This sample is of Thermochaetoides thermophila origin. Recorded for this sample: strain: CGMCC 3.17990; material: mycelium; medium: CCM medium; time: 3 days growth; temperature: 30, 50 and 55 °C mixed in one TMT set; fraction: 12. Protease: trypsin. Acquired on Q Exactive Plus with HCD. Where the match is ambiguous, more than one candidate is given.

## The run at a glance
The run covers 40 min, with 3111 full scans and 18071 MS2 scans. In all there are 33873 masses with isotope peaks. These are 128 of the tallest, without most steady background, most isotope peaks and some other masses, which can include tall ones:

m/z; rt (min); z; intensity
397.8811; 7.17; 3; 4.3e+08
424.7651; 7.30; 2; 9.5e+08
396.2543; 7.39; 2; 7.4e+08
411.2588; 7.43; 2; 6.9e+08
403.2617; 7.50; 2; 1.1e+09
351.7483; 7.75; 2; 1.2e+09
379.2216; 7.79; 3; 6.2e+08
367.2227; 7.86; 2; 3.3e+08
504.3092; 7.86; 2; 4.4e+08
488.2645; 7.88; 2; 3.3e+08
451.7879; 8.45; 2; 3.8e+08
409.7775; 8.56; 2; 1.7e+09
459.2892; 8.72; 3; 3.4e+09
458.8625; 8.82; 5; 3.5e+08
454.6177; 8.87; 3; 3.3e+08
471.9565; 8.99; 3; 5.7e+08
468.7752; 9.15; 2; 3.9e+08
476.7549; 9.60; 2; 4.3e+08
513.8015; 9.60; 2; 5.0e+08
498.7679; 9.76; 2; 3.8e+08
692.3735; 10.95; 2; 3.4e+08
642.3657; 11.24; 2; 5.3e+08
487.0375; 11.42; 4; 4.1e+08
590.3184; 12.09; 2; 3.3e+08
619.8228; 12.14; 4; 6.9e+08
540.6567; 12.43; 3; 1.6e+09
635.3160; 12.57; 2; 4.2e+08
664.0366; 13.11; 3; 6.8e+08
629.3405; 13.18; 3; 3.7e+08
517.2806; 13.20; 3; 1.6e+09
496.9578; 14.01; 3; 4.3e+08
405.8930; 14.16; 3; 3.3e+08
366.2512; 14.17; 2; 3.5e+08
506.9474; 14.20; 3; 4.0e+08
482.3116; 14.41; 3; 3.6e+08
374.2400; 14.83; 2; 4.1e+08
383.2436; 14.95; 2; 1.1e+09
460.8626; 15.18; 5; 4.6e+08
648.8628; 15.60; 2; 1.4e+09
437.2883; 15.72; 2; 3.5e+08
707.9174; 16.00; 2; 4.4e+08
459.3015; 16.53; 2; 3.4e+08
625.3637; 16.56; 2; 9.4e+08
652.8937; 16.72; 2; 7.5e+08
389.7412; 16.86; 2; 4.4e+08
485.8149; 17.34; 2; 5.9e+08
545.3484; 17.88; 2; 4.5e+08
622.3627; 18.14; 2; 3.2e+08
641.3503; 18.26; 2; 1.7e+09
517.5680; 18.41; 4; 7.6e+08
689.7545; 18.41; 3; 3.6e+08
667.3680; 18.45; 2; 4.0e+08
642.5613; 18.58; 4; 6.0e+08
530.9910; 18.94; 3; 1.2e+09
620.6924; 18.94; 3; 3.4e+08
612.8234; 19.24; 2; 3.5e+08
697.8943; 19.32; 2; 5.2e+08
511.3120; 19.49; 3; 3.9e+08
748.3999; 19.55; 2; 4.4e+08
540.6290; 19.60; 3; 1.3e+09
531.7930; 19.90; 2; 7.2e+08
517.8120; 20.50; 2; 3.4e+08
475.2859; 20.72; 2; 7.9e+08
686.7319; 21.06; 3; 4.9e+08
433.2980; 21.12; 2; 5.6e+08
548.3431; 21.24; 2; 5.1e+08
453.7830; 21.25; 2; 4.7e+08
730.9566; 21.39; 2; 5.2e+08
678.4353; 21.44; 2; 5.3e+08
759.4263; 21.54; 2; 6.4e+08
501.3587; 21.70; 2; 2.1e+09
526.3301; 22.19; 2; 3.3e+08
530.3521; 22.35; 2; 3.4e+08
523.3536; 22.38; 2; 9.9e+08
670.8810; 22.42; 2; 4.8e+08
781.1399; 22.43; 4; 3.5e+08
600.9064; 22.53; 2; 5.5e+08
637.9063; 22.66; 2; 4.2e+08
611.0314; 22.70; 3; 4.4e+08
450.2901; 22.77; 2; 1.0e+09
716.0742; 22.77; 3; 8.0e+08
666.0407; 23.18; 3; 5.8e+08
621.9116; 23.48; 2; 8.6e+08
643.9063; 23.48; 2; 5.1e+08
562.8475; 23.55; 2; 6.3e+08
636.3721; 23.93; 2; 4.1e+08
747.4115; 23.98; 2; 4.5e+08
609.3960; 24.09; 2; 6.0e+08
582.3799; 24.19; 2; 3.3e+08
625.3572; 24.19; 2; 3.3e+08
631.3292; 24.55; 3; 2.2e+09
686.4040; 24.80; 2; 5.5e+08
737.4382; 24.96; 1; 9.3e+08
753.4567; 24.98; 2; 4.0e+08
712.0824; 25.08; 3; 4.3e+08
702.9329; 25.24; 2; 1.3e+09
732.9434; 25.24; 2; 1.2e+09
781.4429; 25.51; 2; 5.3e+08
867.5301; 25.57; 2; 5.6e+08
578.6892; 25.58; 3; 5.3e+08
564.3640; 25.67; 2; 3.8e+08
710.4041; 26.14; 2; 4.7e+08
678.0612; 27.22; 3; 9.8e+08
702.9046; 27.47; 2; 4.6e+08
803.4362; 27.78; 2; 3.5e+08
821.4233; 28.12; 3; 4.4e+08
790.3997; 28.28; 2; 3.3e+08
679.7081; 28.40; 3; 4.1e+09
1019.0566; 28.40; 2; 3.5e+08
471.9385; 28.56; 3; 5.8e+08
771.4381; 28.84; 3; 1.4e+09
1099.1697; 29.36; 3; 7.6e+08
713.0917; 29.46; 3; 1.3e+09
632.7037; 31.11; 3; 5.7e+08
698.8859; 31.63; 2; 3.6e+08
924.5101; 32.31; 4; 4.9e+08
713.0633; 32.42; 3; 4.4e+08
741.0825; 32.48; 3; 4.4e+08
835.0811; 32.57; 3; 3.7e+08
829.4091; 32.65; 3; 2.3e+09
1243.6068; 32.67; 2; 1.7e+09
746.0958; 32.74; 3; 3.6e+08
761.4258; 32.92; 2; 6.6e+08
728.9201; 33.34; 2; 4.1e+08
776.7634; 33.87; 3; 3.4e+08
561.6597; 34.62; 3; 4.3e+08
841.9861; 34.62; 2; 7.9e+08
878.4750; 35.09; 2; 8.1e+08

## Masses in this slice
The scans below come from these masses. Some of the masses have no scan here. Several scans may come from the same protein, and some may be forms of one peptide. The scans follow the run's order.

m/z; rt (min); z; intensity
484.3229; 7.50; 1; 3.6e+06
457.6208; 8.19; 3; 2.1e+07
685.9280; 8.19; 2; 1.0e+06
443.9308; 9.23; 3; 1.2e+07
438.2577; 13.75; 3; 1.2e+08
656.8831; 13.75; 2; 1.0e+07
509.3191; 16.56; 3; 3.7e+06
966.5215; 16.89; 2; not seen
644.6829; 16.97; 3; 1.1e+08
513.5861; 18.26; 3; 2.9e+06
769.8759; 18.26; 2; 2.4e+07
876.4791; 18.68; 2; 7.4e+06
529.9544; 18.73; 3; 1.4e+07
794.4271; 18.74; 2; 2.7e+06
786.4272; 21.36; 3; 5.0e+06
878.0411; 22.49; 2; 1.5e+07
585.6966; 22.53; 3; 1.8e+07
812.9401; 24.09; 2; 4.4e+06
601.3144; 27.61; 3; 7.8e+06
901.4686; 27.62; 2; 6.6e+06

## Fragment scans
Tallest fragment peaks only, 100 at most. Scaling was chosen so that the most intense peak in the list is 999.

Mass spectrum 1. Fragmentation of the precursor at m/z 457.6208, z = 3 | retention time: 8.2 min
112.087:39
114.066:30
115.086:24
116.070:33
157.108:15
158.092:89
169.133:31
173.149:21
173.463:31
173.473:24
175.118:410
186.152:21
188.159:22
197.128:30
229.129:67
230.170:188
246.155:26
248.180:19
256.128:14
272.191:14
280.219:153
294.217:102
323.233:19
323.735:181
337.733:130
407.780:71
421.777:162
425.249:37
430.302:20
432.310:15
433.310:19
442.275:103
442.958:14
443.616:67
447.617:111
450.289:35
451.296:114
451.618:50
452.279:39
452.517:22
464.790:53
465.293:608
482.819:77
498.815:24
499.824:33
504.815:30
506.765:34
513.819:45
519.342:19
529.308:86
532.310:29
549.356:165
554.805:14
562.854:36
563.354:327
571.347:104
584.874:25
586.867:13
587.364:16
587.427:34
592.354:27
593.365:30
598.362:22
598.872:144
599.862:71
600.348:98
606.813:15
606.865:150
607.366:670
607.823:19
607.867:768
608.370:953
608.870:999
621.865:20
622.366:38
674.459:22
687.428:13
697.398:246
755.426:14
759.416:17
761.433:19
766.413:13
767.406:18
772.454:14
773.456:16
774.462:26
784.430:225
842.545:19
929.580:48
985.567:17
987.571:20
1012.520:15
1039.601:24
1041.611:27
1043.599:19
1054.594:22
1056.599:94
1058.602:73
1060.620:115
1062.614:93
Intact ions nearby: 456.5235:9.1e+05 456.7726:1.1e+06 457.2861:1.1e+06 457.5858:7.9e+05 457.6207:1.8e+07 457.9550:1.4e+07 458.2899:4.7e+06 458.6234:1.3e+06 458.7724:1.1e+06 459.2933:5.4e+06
Suggested sequence: [TMT6plex]-K[TMT6plex]SPASPVAR [0.99]
Source protein: Uncharacterized protein (CTHT_0057340, G0SCI4, Chaetomium thermophilum)
Explained peaks:
imm R-NH3	112.087
y1-H2O	157.108
y1-NH3	158.092
y1	175.118
y2-NH3	229.129
cleaved tag	230.170
y2	246.155
internal-SPA	256.128
b1++	294.217
b2++	337.733
b4++	421.777
y4-NH3	425.249
y4	442.275
p-H2O+++	451.618
b5++	465.293
b6-H2O++	504.815
b6++	513.819
y5	529.308
b7++	563.354
b1	587.427
b8++	598.872
y6	600.348
b2	674.459
y7	697.398
y8-H2O	766.413
y8-NH3	767.406
y8	784.430
b4	842.545
b5	929.580

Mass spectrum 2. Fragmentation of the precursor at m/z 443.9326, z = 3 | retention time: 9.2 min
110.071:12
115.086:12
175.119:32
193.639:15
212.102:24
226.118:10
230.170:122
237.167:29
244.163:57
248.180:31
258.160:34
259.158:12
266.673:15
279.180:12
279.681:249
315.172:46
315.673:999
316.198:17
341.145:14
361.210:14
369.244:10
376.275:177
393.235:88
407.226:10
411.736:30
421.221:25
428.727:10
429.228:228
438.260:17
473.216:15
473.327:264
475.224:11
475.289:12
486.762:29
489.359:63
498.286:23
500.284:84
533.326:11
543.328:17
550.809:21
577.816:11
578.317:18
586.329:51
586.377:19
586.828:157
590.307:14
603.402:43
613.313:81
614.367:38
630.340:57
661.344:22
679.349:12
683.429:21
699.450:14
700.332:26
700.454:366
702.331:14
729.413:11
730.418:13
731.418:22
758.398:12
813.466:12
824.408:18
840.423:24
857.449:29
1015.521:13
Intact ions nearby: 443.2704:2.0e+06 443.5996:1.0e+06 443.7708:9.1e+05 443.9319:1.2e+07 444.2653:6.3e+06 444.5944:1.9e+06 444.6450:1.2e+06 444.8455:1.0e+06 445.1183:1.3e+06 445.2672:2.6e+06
Suggested sequence: [TMT6plex]-REDPNIK[TMT6plex] [0.99]
Source protein: Carnitine O-acetyltransferase, mitochondrial (CTHT_0034140, G0S646, Chaetomium thermophilum)
Explained peaks:
b1++	193.639
internal-PN	212.102
cleaved tag	230.170
b2++	258.160
b3++	315.673
y1	376.275
b5++	421.221
p-NH3+++	438.260
y2	489.359
b2-NH3	498.286
y3-NH3	586.377
y3	603.402
b3-NH3	613.313
b3	630.340
y4-NH3	683.429
y4	700.454
b5-NH3	824.408

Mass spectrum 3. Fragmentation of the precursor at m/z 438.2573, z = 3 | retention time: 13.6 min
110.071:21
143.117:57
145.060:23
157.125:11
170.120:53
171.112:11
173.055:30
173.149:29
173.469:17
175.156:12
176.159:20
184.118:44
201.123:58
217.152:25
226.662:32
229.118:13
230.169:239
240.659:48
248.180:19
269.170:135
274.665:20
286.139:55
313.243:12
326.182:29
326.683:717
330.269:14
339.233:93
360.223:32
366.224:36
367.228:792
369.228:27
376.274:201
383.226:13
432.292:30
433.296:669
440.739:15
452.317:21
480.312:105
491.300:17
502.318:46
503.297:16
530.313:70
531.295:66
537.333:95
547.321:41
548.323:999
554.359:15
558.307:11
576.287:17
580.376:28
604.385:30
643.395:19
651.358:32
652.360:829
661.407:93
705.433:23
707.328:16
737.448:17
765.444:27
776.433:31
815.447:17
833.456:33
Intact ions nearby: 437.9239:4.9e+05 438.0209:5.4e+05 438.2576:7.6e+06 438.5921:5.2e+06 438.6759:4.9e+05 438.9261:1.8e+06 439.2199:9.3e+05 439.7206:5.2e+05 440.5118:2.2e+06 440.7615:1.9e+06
Suggested sequence: [TMT6plex]-VAHEVDGK[TMT6plex] [0.85]
Source protein: Carnitine O-acetyltransferase, mitochondrial (CTHT_0034140, G0S646, Chaetomium thermophilum)
Explained peaks:
imm H	110.071
y2++	217.152
cleaved tag	230.169
b3++	269.170
y3++	274.665
y1	376.274
b5++	383.226
y2	433.296
b6++	440.739
y3-H2O	530.313
y3-NH3	531.295
b3	537.333
y3	548.323
a5	737.448
b5	765.444
y5	776.433

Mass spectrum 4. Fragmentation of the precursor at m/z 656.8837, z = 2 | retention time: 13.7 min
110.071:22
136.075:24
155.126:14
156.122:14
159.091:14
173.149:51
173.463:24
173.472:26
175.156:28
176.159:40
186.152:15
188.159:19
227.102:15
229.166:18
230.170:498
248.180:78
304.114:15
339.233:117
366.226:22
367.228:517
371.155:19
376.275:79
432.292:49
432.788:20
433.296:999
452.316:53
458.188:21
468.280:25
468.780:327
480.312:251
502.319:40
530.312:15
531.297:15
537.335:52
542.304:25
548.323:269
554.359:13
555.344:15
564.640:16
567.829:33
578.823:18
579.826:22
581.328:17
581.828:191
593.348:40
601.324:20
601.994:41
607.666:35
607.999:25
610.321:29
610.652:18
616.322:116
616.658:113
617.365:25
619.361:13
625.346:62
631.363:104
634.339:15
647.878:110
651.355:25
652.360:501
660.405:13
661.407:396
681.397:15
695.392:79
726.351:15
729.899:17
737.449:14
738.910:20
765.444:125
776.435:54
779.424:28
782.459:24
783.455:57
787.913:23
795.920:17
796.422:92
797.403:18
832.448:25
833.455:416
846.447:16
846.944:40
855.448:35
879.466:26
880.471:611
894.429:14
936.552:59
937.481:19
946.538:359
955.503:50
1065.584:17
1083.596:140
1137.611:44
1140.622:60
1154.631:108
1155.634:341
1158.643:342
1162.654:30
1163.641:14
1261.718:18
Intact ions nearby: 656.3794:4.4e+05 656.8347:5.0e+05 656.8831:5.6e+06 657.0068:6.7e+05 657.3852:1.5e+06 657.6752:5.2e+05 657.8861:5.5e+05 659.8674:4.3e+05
The same neutral mass as scan 3, in a different charge state and at about the same time. The peaks in common include scan 3's b3, b5, y1, y2, y3 and y5.
Suggested sequence: [TMT6plex]-VAHEVDGK[TMT6plex] [0.75]
Source protein: Carnitine O-acetyltransferase, mitochondrial (CTHT_0034140, G0S646, Chaetomium thermophilum), if the peptide is right
Explained peaks:
imm H	110.071
cleaved tag	230.170
y1	376.275
y2	433.296
y3-H2O	530.312
y3-NH3	531.297
b3	537.335
y3	548.323
p-H2O++	647.878
a5	737.449
b5	765.444
y5	776.435
b6	880.471

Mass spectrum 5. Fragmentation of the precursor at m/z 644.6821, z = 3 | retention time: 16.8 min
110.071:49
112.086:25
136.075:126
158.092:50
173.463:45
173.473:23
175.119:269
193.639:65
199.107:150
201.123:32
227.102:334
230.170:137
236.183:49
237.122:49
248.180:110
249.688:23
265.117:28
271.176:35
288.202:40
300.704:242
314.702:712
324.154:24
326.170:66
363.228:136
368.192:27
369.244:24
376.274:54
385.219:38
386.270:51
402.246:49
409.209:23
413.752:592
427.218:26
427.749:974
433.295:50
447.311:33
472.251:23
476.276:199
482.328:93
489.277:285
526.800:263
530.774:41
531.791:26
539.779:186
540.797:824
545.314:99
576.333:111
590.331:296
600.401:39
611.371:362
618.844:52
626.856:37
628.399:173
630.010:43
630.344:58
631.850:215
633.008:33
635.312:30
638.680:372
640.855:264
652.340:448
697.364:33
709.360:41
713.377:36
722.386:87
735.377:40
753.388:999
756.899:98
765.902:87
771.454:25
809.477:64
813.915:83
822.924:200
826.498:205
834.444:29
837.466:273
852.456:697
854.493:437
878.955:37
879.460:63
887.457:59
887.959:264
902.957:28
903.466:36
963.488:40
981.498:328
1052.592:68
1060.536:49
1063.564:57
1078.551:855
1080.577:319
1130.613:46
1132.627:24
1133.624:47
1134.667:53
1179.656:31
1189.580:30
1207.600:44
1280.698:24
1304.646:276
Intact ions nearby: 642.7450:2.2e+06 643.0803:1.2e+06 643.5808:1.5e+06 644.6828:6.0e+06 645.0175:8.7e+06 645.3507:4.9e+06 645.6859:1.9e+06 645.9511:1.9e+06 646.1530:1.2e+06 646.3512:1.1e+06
Suggested sequence: [TMT6plex]-RIEPEPEVTYSNLR [0.99]
Source protein: Glucanase (CTHT_0045780, G0S9G3, Chaetomium thermophilum)
Explained peaks:
imm R-NH3	112.086
imm Y	136.075
y1-NH3	158.092
y1	175.119
b1++	193.639
internal-EP-CO	199.107
internal-VT	201.123
internal-EP	227.102
cleaved tag	230.170
internal-TY-CO	237.122
internal-TY	265.117
y2-NH3	271.176
y2	288.202
b3++	314.702
internal-PEP	324.154
internal-PEV	326.170
b4++	363.228
y6-H2O++	368.192
y3-NH3	385.219
b1	386.270
y3	402.246
internal-PEVT	427.218
b5++	427.749
y4-NH3	472.251
b6++	476.276
b2-NH3	482.328
y4	489.277
y9-H2O++	530.774
b7-H2O++	531.791
y9++	539.779
b7++	540.797
b8++	590.331
a3	600.401
b3-NH3	611.371
b3	628.399
b9-H2O++	631.850
y5-NH3	635.312
p-H2O+++	638.680
b9++	640.855
y5	652.340
b10-H2O++	713.377
b10++	722.386
y6-H2O	735.377
y6	753.388
b11-H2O++	756.899
b11++	765.902
b12-H2O++	813.915
b12++	822.924
a5	826.498
y7-H2O	834.444
b5-NH3	837.466
y7	852.456
b5	854.493
b13++	879.460
y8-H2O	963.488
y8	981.498
a7	1052.592
y9-H2O	1060.536
b7-NH3	1063.564
y9	1078.551
b7	1080.577
b8	1179.656
y10-H2O	1189.580
y10	1207.600
b9	1280.698
y11	1304.646

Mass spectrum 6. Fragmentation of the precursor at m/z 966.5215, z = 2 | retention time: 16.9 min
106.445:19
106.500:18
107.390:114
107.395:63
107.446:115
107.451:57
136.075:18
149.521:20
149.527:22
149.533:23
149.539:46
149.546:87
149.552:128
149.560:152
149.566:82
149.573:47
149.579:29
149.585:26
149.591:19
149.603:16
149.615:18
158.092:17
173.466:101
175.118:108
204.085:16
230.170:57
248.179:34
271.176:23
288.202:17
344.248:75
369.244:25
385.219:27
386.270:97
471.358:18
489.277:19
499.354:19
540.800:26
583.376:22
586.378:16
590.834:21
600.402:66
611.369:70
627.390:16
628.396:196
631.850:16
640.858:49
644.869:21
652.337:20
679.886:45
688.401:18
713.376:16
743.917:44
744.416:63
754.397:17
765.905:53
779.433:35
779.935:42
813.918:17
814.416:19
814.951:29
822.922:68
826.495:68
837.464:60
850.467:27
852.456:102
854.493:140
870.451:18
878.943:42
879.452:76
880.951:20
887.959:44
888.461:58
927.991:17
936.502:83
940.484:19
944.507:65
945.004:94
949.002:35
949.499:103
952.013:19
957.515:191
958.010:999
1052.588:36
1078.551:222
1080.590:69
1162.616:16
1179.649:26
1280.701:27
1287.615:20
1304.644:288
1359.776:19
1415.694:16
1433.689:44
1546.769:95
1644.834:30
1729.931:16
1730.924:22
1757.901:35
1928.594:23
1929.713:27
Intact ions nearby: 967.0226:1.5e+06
The same neutral mass as scan 5, at another charge and at about the same time. Recurring here: that scan's b12++, y1, y2, y4, y5, y7, y9 and y11.
Suggested sequence: [TMT6plex]-RIEPEPEVTYSNLR [0.99]
Source protein: Glucanase (CTHT_0045780, G0S9G3, Chaetomium thermophilum)
Explained peaks:
imm Y	136.075
y1-NH3	158.092
y1	175.118
cleaved tag	230.170
y2-NH3	271.176
y2	288.202
y3-NH3	385.219
b1	386.270
a2	471.358
y4	489.277
b2	499.354
b7++	540.800
a3	600.402
b3-NH3	611.369
b3	628.396
b9-H2O++	631.850
b9++	640.858
y5	652.337
b10-H2O++	713.376
b11++	765.905
b12-H2O++	813.918
b12-NH3++	814.416
b12++	822.922
a5	826.495
b5-NH3	837.464
y7	852.456
b5	854.493
b13-H2O++	870.451
p-H2O++	957.515
p-NH3++	958.010
a7	1052.588
y9	1078.551
b7	1080.590
b8-NH3	1162.616
b8	1179.649
b9	1280.701
y11-NH3	1287.615
y11	1304.644
y12-H2O	1415.694
y12	1433.689
y13	1546.769
b12	1644.834
a13	1729.931
a13 M+1	1730.924
b13	1757.901

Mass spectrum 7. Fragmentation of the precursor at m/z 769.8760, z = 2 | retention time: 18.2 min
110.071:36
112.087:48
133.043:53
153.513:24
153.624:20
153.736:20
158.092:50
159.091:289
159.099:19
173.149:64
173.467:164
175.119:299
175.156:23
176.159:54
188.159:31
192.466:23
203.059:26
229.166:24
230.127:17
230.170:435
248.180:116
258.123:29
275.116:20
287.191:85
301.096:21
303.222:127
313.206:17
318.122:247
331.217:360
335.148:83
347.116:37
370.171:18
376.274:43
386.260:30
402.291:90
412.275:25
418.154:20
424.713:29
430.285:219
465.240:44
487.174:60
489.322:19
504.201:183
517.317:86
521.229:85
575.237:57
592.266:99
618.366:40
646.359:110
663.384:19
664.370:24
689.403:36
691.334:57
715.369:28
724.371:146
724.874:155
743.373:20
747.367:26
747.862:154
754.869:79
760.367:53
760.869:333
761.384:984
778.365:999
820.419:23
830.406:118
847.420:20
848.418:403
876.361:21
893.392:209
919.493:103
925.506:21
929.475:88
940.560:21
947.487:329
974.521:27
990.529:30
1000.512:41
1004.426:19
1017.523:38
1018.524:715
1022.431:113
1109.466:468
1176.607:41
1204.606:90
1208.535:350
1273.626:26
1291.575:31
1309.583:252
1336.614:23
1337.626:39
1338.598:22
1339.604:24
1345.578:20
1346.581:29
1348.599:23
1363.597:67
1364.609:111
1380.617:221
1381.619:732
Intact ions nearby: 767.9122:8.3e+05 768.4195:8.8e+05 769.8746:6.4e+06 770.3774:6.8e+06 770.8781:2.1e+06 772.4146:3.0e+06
Suggested sequence: [TMT6plex]-TVSEDSVAWC[Carbamidomethyl]R [0.99]
Source protein: Carnitine O-acetyltransferase, mitochondrial (CTHT_0034140, G0S646, Chaetomium thermophilum)
Explained peaks:
imm R-NH3	112.087
imm C(cam)	133.043
y1-NH3	158.092
imm W	159.091
y1	175.119
internal-AW-CO	230.127
cleaved tag	230.170
internal-AW	258.123
a1	303.222
y2-NH3	318.122
b1	331.217
y2	335.148
internal-WC[Carbamidomethyl]	347.116
a2	402.291
b2-H2O	412.275
internal-AWC[Carbamidomethyl]	418.154
b2	430.285
a3	489.322
y3-NH3	504.201
b3	517.317
y3	521.229
y4-NH3	575.237
y4	592.266
a4	618.366
b4	646.359
y5	691.334
b5-H2O	743.373
p-H2O++	760.869
b5	761.384
y6	778.365
a6	820.419
b6-H2O	830.406
b6	848.418
y7-NH3	876.361
y7	893.392
a7	919.493
b7-H2O	929.475
b7	947.487
a8	990.529
b8-H2O	1000.512
y8-H2O	1004.426
b8	1018.524
y8	1022.431
y9	1109.466
a9	1176.607
b9	1204.606
y10	1208.535

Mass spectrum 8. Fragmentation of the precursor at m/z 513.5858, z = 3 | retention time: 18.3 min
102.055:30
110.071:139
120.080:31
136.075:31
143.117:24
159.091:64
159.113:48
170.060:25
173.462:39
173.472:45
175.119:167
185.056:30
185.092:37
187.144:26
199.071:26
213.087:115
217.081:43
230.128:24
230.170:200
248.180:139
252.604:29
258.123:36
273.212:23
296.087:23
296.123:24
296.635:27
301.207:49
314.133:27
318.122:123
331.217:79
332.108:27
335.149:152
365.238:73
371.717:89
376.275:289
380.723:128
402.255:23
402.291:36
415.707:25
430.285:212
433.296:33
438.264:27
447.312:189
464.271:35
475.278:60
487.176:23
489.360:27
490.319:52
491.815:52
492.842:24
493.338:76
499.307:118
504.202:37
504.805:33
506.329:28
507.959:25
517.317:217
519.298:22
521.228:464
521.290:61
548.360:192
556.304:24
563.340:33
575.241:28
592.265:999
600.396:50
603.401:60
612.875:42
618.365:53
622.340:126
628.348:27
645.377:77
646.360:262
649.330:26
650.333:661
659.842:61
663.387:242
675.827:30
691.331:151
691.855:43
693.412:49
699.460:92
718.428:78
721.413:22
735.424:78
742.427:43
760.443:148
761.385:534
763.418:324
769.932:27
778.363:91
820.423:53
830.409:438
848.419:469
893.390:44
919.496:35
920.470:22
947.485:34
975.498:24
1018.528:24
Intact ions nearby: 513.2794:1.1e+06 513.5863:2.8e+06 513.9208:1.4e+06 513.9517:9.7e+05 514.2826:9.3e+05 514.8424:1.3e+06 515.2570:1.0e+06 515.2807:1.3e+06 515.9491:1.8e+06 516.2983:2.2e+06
Same neutral mass as scan 7, at another charge and at about the same time. Shared peaks include that scan's b8, y1, y2, y3, y4, y5, y6 and y7.
Suggested sequence: [TMT6plex]-TVSEDSVAWC[Carbamidomethyl]R [0.99]
Source protein: Carnitine O-acetyltransferase, mitochondrial (CTHT_0034140, G0S646, Chaetomium thermophilum)
Explained peaks:
imm E	102.055
imm W	159.091
y1	175.119
internal-SE-H2O	199.071
internal-SE	217.081
internal-AW-CO	230.128
cleaved tag	230.170
y3-NH3++	252.604
internal-AW	258.123
y4++	296.635
y2-NH3	318.122
b1	331.217
internal-SED	332.108
y2	335.149
a2	402.291
b2	430.285
b3-H2O	499.307
y3-NH3	504.202
b3	517.317
y3	521.228
y4-NH3	575.241
y4	592.265
a4	618.365
b4-H2O	628.348
b4	646.360
y5	691.331
b5	761.385
y6	778.363
a6	820.423
b6-H2O	830.409
b6	848.419
y7	893.390
a7	919.496
b7	947.485
b8	1018.528

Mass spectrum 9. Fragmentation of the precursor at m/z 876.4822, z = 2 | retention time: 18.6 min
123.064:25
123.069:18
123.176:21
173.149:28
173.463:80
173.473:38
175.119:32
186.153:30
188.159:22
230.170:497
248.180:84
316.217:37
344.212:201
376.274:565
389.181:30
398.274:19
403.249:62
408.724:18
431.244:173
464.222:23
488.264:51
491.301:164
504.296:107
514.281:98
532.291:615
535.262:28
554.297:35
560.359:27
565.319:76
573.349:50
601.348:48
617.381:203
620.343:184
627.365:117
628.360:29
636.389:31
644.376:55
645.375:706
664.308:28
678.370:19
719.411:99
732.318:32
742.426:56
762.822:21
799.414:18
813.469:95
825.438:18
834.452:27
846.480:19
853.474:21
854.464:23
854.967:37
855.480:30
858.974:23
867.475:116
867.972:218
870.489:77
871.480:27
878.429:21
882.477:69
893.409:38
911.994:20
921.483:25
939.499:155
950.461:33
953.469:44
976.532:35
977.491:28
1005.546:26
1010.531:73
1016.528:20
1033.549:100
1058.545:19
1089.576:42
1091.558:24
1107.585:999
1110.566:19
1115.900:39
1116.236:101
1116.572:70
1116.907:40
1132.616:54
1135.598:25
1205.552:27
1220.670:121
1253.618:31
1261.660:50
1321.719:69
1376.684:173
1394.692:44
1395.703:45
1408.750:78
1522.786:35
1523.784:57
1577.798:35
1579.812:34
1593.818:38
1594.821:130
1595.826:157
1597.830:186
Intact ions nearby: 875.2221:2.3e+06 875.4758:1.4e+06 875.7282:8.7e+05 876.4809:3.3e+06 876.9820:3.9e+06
Suggested sequence: [TMT6plex]-NSTLPAGYVEDK[TMT6plex] [0.99]
Source protein: Carnitine O-acetyltransferase, mitochondrial (CTHT_0034140, G0S646, Chaetomium thermophilum)
Explained peaks:
cleaved tag	230.170
a1	316.217
b1	344.212
y1	376.274
internal-PAGY	389.181
a2	403.249
b2	431.244
y2	491.301
a3	504.296
b3-H2O	514.281
b3	532.291
y8++	554.297
a4	617.381
y3	620.343
b4-H2O	627.365
b4	645.375
y4	719.411
b5	742.426
b6	813.469
p-H2O++	867.475
p-NH3++	867.972
b7	870.489
y5	882.477
y6-H2O	921.483
y6	939.499
y7	1010.531
b8-NH3	1016.528
b8	1033.549
y8-H2O	1089.576
y8	1107.585
b9	1132.616
y9	1220.670
b10	1261.660
y10	1321.719
b11	1376.684
y11	1408.750

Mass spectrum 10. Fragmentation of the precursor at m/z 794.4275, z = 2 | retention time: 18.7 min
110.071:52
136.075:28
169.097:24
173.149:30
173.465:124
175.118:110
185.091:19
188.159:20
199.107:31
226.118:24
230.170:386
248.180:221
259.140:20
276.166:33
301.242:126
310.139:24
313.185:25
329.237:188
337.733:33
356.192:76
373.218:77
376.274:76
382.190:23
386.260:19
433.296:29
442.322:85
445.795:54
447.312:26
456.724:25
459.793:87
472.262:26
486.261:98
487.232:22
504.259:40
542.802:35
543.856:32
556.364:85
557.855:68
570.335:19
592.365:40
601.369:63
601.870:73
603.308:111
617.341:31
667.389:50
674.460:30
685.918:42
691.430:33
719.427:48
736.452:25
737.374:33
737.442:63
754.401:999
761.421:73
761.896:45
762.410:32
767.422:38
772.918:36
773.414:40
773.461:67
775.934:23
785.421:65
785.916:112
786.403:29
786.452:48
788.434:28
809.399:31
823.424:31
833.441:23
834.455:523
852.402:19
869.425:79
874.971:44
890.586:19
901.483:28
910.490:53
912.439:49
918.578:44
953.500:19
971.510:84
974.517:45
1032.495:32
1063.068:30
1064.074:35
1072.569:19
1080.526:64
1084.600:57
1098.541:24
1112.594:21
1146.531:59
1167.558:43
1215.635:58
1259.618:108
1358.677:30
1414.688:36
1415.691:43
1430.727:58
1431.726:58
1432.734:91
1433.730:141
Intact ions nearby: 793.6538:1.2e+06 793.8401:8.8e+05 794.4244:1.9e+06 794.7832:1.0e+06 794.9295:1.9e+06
Suggested sequence: [TMT6plex]-VINYN[Deamidated]HLMPTR [0.99]
Source protein: 60S ribosomal protein L27 (CTHT_0002720, G0RZE9, Chaetomium thermophilum)
Explained peaks:
imm H	110.071
imm Y	136.075
y1	175.118
internal-PT	199.107
cleaved tag	230.170
y2-NH3	259.140
y2	276.166
a1	301.242
b1	329.237
y3-NH3	356.192
y3	373.218
internal-HLM	382.190
b2	442.322
b6++	486.261
y4-NH3	487.232
y4	504.259
b7++	542.802
b3	556.364
y5	617.341
a4	691.430
b4	719.427
y6-NH3	737.374
y6	754.401
p-H2O++	785.421
p-NH3++	785.916
b5	834.455
y7-NH3	852.402
y7	869.425
b6-H2O	953.500
b6	971.510
y8	1032.495
b7	1084.600
y9	1146.531
b8	1215.635
y10	1259.618

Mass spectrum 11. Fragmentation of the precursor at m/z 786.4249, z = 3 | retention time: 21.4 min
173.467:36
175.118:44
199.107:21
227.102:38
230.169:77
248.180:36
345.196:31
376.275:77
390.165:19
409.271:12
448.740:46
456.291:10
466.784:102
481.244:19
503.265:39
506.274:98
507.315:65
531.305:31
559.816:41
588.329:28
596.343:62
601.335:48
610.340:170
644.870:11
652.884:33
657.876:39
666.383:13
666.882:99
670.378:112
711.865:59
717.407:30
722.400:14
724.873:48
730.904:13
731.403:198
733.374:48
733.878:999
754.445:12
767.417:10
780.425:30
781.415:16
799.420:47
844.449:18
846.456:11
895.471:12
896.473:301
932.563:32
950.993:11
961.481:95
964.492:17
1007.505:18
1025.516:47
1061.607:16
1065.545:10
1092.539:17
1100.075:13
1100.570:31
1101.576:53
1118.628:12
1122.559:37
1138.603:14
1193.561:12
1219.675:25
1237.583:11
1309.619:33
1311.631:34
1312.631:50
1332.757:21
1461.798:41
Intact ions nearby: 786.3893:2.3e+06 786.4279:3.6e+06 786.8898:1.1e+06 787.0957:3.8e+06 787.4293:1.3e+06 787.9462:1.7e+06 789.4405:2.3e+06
Suggested sequence: [TMT6plex]-K[TMT6plex]MVDEGTLEPEYMK[TMT6plex] [0.99]
Source protein: Carnitine O-acetyltransferase, mitochondrial (CTHT_0034140, G0S646, Chaetomium thermophilum)
Explained peaks:
internal-EP-CO	199.107
internal-EP	227.102
cleaved tag	230.169
y1	376.275
internal-PEY	390.165
b3++	409.271
y5++	448.740
b4++	466.784
y2	507.315
b5++	531.305
b6++	559.816
b7-H2O++	601.335
b7++	610.340
b8-H2O++	657.876
b8++	666.882
y3	670.378
b9-H2O++	722.400
b9++	731.403
p-H2O+++	780.425
y4-H2O	781.415
y4	799.420
b11++	844.449
y5	896.473
b4	932.563
y6-H2O	1007.505
y6	1025.516
b5	1061.607
b6	1118.628
y7	1138.603
b7	1219.675
b8	1332.757
b9	1461.798

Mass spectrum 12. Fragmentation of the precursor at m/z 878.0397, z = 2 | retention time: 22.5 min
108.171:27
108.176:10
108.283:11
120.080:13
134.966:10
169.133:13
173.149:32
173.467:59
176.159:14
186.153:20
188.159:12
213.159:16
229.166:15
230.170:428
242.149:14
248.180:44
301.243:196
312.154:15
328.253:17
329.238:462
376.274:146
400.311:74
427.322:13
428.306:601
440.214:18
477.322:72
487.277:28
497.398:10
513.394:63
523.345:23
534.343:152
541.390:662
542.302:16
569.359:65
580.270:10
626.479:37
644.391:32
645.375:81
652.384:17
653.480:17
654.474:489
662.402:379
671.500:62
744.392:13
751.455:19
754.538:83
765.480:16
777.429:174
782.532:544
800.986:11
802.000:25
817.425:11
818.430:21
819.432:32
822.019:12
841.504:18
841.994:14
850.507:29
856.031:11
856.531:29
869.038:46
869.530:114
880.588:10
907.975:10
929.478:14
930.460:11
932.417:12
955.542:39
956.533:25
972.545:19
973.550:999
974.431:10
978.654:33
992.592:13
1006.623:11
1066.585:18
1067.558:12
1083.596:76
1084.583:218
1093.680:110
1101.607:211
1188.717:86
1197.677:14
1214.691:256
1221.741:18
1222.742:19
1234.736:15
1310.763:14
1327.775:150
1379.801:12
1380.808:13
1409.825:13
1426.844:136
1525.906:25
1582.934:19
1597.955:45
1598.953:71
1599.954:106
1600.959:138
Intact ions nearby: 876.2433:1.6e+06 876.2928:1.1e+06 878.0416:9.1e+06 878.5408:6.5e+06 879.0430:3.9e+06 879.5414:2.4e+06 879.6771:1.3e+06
Suggested sequence: [TMT6plex]-VVIIQPVDQGTK[TMT6plex] [0.99]
Source protein: 60S ribosomal protein L27 (CTHT_0002720, G0RZE9, Chaetomium thermophilum)
Explained peaks:
internal-VI	213.159
cleaved tag	230.170
internal-IQ	242.149
a1	301.243
internal-PVD	312.154
b1	329.238
y1	376.274
a2	400.311
b2	428.306
internal-QPVD	440.214
y2	477.322
y7++	487.277
a3	513.394
y3	534.343
b3	541.390
y8-H2O++	542.302
a4	626.479
y4-H2O	644.391
y4-NH3	645.375
b4	654.474
y4	662.402
a5	754.538
y5	777.429
b5	782.532
p-H2O++	869.038
p-NH3++	869.530
y7-H2O	955.542
y7	973.550
b7	978.654
y8-H2O	1083.596
y8-NH3	1084.583
b8	1093.680
y8	1101.607
y9	1214.691
b9	1221.741
b9 M+1	1222.742
y10	1327.775
b11	1379.801
b11 M+1	1380.808
y11-NH3	1409.825
y11	1426.844

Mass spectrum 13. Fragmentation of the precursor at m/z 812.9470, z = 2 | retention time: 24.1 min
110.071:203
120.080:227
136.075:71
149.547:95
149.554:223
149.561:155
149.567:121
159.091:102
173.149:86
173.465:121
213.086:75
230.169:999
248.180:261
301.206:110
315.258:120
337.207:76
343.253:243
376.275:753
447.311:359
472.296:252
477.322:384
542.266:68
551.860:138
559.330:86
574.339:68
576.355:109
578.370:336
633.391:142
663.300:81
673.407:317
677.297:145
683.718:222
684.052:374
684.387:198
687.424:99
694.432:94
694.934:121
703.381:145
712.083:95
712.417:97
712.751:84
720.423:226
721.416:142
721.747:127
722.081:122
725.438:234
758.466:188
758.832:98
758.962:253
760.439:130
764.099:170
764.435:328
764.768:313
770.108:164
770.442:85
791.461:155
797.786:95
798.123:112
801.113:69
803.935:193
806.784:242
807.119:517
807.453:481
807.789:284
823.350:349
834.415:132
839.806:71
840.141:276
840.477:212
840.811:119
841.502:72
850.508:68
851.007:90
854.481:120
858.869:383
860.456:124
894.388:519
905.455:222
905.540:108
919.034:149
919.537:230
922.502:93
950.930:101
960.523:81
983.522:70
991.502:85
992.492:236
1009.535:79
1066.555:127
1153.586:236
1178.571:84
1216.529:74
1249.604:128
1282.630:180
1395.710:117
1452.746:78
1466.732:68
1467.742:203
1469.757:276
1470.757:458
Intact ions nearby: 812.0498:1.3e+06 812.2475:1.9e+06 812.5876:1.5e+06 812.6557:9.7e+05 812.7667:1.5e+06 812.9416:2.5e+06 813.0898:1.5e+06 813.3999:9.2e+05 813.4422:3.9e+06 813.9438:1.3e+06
Suggested sequence: [TMT6plex]-LESGSMASWAK[TMT6plex] [0.90]
Source protein: Putative GTPase activating protein (CTHT_0054710, G0SBT4, Chaetomium thermophilum)
Explained peaks:
imm W	159.091
cleaved tag	230.169
a1	315.258
b1	343.253
y1	376.275
y2	447.311
b2	472.296
b3	559.330
y3	633.391
b5	703.381
y4	720.423
y5	791.461
p-H2O++	803.935
b6	834.415
b7	905.455
y6	922.502
b8	992.492
y7	1009.535
y8	1066.555
y9	1153.586
b9	1178.571
b10	1249.604
y10	1282.630

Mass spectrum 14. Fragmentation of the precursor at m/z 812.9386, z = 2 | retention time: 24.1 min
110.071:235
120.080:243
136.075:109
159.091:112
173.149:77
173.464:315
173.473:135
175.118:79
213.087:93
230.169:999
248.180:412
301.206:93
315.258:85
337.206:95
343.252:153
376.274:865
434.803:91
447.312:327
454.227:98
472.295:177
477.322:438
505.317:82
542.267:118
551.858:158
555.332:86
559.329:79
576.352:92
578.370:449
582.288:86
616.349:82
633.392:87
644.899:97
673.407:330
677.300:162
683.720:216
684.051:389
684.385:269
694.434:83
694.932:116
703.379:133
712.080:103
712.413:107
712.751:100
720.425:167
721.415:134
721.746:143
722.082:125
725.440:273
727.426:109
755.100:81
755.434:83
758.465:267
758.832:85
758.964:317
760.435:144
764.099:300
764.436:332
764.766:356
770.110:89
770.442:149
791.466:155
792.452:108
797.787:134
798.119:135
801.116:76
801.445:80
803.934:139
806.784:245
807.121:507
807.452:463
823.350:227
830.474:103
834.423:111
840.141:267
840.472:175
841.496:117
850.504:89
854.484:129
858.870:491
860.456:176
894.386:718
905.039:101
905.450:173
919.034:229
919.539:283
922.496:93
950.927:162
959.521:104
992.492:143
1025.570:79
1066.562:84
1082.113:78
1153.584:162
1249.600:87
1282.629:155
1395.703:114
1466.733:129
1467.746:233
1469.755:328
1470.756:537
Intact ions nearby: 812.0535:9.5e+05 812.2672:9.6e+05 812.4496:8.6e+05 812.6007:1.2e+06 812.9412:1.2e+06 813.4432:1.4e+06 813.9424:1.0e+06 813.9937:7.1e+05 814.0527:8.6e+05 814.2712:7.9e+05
The same precursor as scan 13 and at about the same time. Shared peaks include that scan's y2, y3, y4, y5, y6, y8, y9 and y10.
Suggested sequence: [TMT6plex]-LESGSMASWAK[TMT6plex] [0.99]
Source protein: Putative GTPase activating protein (CTHT_0054710, G0SBT4, Chaetomium thermophilum)
Explained peaks:
imm W	159.091
cleaved tag	230.169
a1	315.258
b1	343.252
y1	376.274
y2	447.312
b2	472.295
b3	559.329
b4	616.349
y3	633.392
b5	703.379
y4	720.425
y5	791.466
p-H2O++	803.934
b6	834.423
b7	905.450
y6	922.496
b8	992.492
y8	1066.562
y9	1153.584
b10	1249.600
y10	1282.629

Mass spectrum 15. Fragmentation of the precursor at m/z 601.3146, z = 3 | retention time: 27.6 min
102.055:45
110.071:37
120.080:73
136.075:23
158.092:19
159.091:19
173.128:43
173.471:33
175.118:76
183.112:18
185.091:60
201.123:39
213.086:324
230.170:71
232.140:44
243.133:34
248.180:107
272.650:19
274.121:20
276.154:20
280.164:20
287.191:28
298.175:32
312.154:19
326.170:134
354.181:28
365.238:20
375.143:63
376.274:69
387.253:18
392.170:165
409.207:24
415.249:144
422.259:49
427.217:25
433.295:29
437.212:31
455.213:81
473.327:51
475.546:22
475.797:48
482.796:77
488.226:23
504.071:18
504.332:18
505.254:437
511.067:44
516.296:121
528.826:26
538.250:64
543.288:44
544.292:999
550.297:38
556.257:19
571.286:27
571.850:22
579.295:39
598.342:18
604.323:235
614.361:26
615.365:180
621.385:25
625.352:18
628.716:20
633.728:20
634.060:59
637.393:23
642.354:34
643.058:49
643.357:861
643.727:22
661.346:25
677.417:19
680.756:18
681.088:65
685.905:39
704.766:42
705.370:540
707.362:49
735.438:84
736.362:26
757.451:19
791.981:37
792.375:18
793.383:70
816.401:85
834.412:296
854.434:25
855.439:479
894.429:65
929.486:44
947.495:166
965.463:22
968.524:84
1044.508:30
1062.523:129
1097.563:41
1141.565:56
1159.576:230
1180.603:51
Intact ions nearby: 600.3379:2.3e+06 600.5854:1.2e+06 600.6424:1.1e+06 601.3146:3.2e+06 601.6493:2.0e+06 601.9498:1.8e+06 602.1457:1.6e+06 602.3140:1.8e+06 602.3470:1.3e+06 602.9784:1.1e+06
Suggested sequence: [TMT6plex]-GQEVPDLETVIC[Carbamidomethyl]GR [0.99]
Source protein: Putative GTPase activating protein (CTHT_0054710, G0SBT4, Chaetomium thermophilum)
Explained peaks:
imm E	102.055
y1-NH3	158.092
internal-TV-CO	173.128
y1	175.118
internal-TV-H2O	183.112
internal-PD-CO	185.091
internal-TV	201.123
internal-PD	213.086
cleaved tag	230.170
y2	232.140
internal-LE	243.133
internal-IC[Carbamidomethyl]	274.121
b1	287.191
internal-VPD	312.154
internal-EVP	326.170
y3-NH3	375.143
a2	387.253
y3	392.170
b2	415.249
internal-PDLE	455.213
y4-NH3	488.226
y4	505.254
a3	516.296
b3	544.292
internal-PDLET	556.257
y10-H2O++	571.286
y5	604.323
a4	615.365
b4-H2O	625.352
b4	643.357
y6	705.370
y7-H2O	816.401
y7	834.412
b6	855.439
y8-H2O	929.486
y8	947.495
b7	968.524
y9-H2O	1044.508
y9	1062.523
b8	1097.563
y10-H2O	1141.565
y10	1159.576
b9-H2O	1180.603

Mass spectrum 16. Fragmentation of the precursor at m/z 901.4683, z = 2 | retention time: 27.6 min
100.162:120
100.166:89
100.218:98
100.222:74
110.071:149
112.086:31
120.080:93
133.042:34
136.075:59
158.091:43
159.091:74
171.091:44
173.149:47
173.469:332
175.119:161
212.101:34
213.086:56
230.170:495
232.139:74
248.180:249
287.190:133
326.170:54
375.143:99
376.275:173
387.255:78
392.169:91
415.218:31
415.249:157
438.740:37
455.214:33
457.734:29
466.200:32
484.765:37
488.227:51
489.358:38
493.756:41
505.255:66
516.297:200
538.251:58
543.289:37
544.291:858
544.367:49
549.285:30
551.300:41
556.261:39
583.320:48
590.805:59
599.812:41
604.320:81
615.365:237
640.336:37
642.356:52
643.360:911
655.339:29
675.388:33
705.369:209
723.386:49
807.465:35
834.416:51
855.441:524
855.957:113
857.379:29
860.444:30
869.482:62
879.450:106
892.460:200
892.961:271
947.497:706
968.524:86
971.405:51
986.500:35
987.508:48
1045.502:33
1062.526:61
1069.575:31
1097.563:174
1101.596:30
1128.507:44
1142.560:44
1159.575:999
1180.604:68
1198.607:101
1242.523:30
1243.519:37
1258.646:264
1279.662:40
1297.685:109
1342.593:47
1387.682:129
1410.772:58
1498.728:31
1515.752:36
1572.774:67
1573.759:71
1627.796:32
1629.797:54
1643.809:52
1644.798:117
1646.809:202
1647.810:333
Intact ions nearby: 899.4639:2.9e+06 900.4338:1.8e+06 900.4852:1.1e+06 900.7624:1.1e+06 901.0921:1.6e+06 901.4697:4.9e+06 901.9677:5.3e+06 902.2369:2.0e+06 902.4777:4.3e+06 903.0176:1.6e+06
The same neutral mass as scan 15, at another charge and at about the same time. Shared peaks include that scan's y3, y4, y5, y6, y7, y8, y9 and y10.
Suggested sequence: [TMT6plex]-GQEVPDLETVIC[Carbamidomethyl]GR [0.99]
Source protein: Putative GTPase activating protein (CTHT_0054710, G0SBT4, Chaetomium thermophilum)
Explained peaks:
imm R-NH3	112.086
imm C(cam)	133.042
y1-NH3	158.091
y1	175.119
internal-PD	213.086
cleaved tag	230.170
y2	232.139
b1	287.190
internal-EVP	326.170
y3-NH3	375.143
a2	387.255
y3	392.169
b2	415.249
internal-PDLE	455.214
y4-NH3	488.227
y4	505.255
a3	516.297
b3	544.291
internal-PDLET	556.261
y5	604.320
a4	615.365
b4	643.360
y6	705.369
b5-NH3	723.386
y7	834.416
b6	855.441
p-H2O++	892.460
p-NH3++	892.961
y8	947.497
b7	968.524
y9-NH3	1045.502
y9	1062.526
a8	1069.575
b8	1097.563
y10-NH3	1142.560
y10	1159.575
b9-H2O	1180.604
b9	1198.607
y11	1258.646
b10-H2O	1279.662
b10	1297.685
y12	1387.682
b11	1410.772
y13-NH3	1498.728
y13	1515.752
b13	1627.796

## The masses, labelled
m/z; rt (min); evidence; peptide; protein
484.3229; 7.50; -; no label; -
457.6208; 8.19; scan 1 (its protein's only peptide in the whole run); [TMT6plex]-K[TMT6plex]SPASPVAR; Uncharacterized protein (G0SCI4) (rests on one peptide)
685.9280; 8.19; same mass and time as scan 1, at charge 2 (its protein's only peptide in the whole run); [TMT6plex]-K[TMT6plex]SPASPVAR; Uncharacterized protein (G0SCI4) (rests on one peptide)
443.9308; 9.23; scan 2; [TMT6plex]-REDPNIK[TMT6plex]; Carnitine O-acetyltransferase, mitochondrial (G0S646)
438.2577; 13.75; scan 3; [TMT6plex]-VAHEVDGK[TMT6plex]; Carnitine O-acetyltransferase, mitochondrial (G0S646)
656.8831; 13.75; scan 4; [TMT6plex]-VAHEVDGK[TMT6plex] (uncertain); Carnitine O-acetyltransferase, mitochondrial (G0S646), if the peptide is right
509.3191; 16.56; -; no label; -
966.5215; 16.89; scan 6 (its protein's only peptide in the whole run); [TMT6plex]-RIEPEPEVTYSNLR; Glucanase (G0S9G3) (rests on one peptide)
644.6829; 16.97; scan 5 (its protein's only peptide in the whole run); [TMT6plex]-RIEPEPEVTYSNLR; Glucanase (G0S9G3) (rests on one peptide)
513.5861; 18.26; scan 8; [TMT6plex]-TVSEDSVAWC[Carbamidomethyl]R; Carnitine O-acetyltransferase, mitochondrial (G0S646)
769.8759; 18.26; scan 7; [TMT6plex]-TVSEDSVAWC[Carbamidomethyl]R; Carnitine O-acetyltransferase, mitochondrial (G0S646)
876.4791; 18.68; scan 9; [TMT6plex]-NSTLPAGYVEDK[TMT6plex]; Carnitine O-acetyltransferase, mitochondrial (G0S646)
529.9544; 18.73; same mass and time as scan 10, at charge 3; [TMT6plex]-VINYN[Deamidated]HLMPTR; 60S ribosomal protein L27 (G0RZE9)
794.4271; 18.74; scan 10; [TMT6plex]-VINYN[Deamidated]HLMPTR; 60S ribosomal protein L27 (G0RZE9)
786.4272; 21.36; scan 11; [TMT6plex]-K[TMT6plex]MVDEGTLEPEYMK[TMT6plex]; Carnitine O-acetyltransferase, mitochondrial (G0S646)
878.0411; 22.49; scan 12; [TMT6plex]-VVIIQPVDQGTK[TMT6plex]; 60S ribosomal protein L27 (G0RZE9)
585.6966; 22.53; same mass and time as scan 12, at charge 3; [TMT6plex]-VVIIQPVDQGTK[TMT6plex]; 60S ribosomal protein L27 (G0RZE9)
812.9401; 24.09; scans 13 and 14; [TMT6plex]-LESGSMASWAK[TMT6plex]; Putative GTPase activating protein (G0SBT4)
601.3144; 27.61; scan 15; [TMT6plex]-GQEVPDLETVIC[Carbamidomethyl]GR; Putative GTPase activating protein (G0SBT4)
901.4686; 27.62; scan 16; [TMT6plex]-GQEVPDLETVIC[Carbamidomethyl]GR; Putative GTPase activating protein (G0SBT4)

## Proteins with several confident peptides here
- Scans 2, 3, 7, 8, 9 and 11: 5 peptides of Carnitine O-acetyltransferase, mitochondrial (CTHT_0034140, G0S646, Chaetomium thermophilum). These scans cover residues 9-20, 88-94, 148-161, 209-216 and 457-467 of its 611 residues. Scan 4 may belong here too.
- Scans 10 and 12: 2 peptides of 60S ribosomal protein L27 (CTHT_0002720, G0RZE9, Chaetomium thermophilum). These scans cover residues 22-33 and 73-83 of its 135 residues.
- Scans 13, 14, 15 and 16: 2 peptides of Putative GTPase activating protein (CTHT_0054710, G0SBT4, Chaetomium thermophilum). These scans cover residues 162-175 and 178-188 of its 423 residues.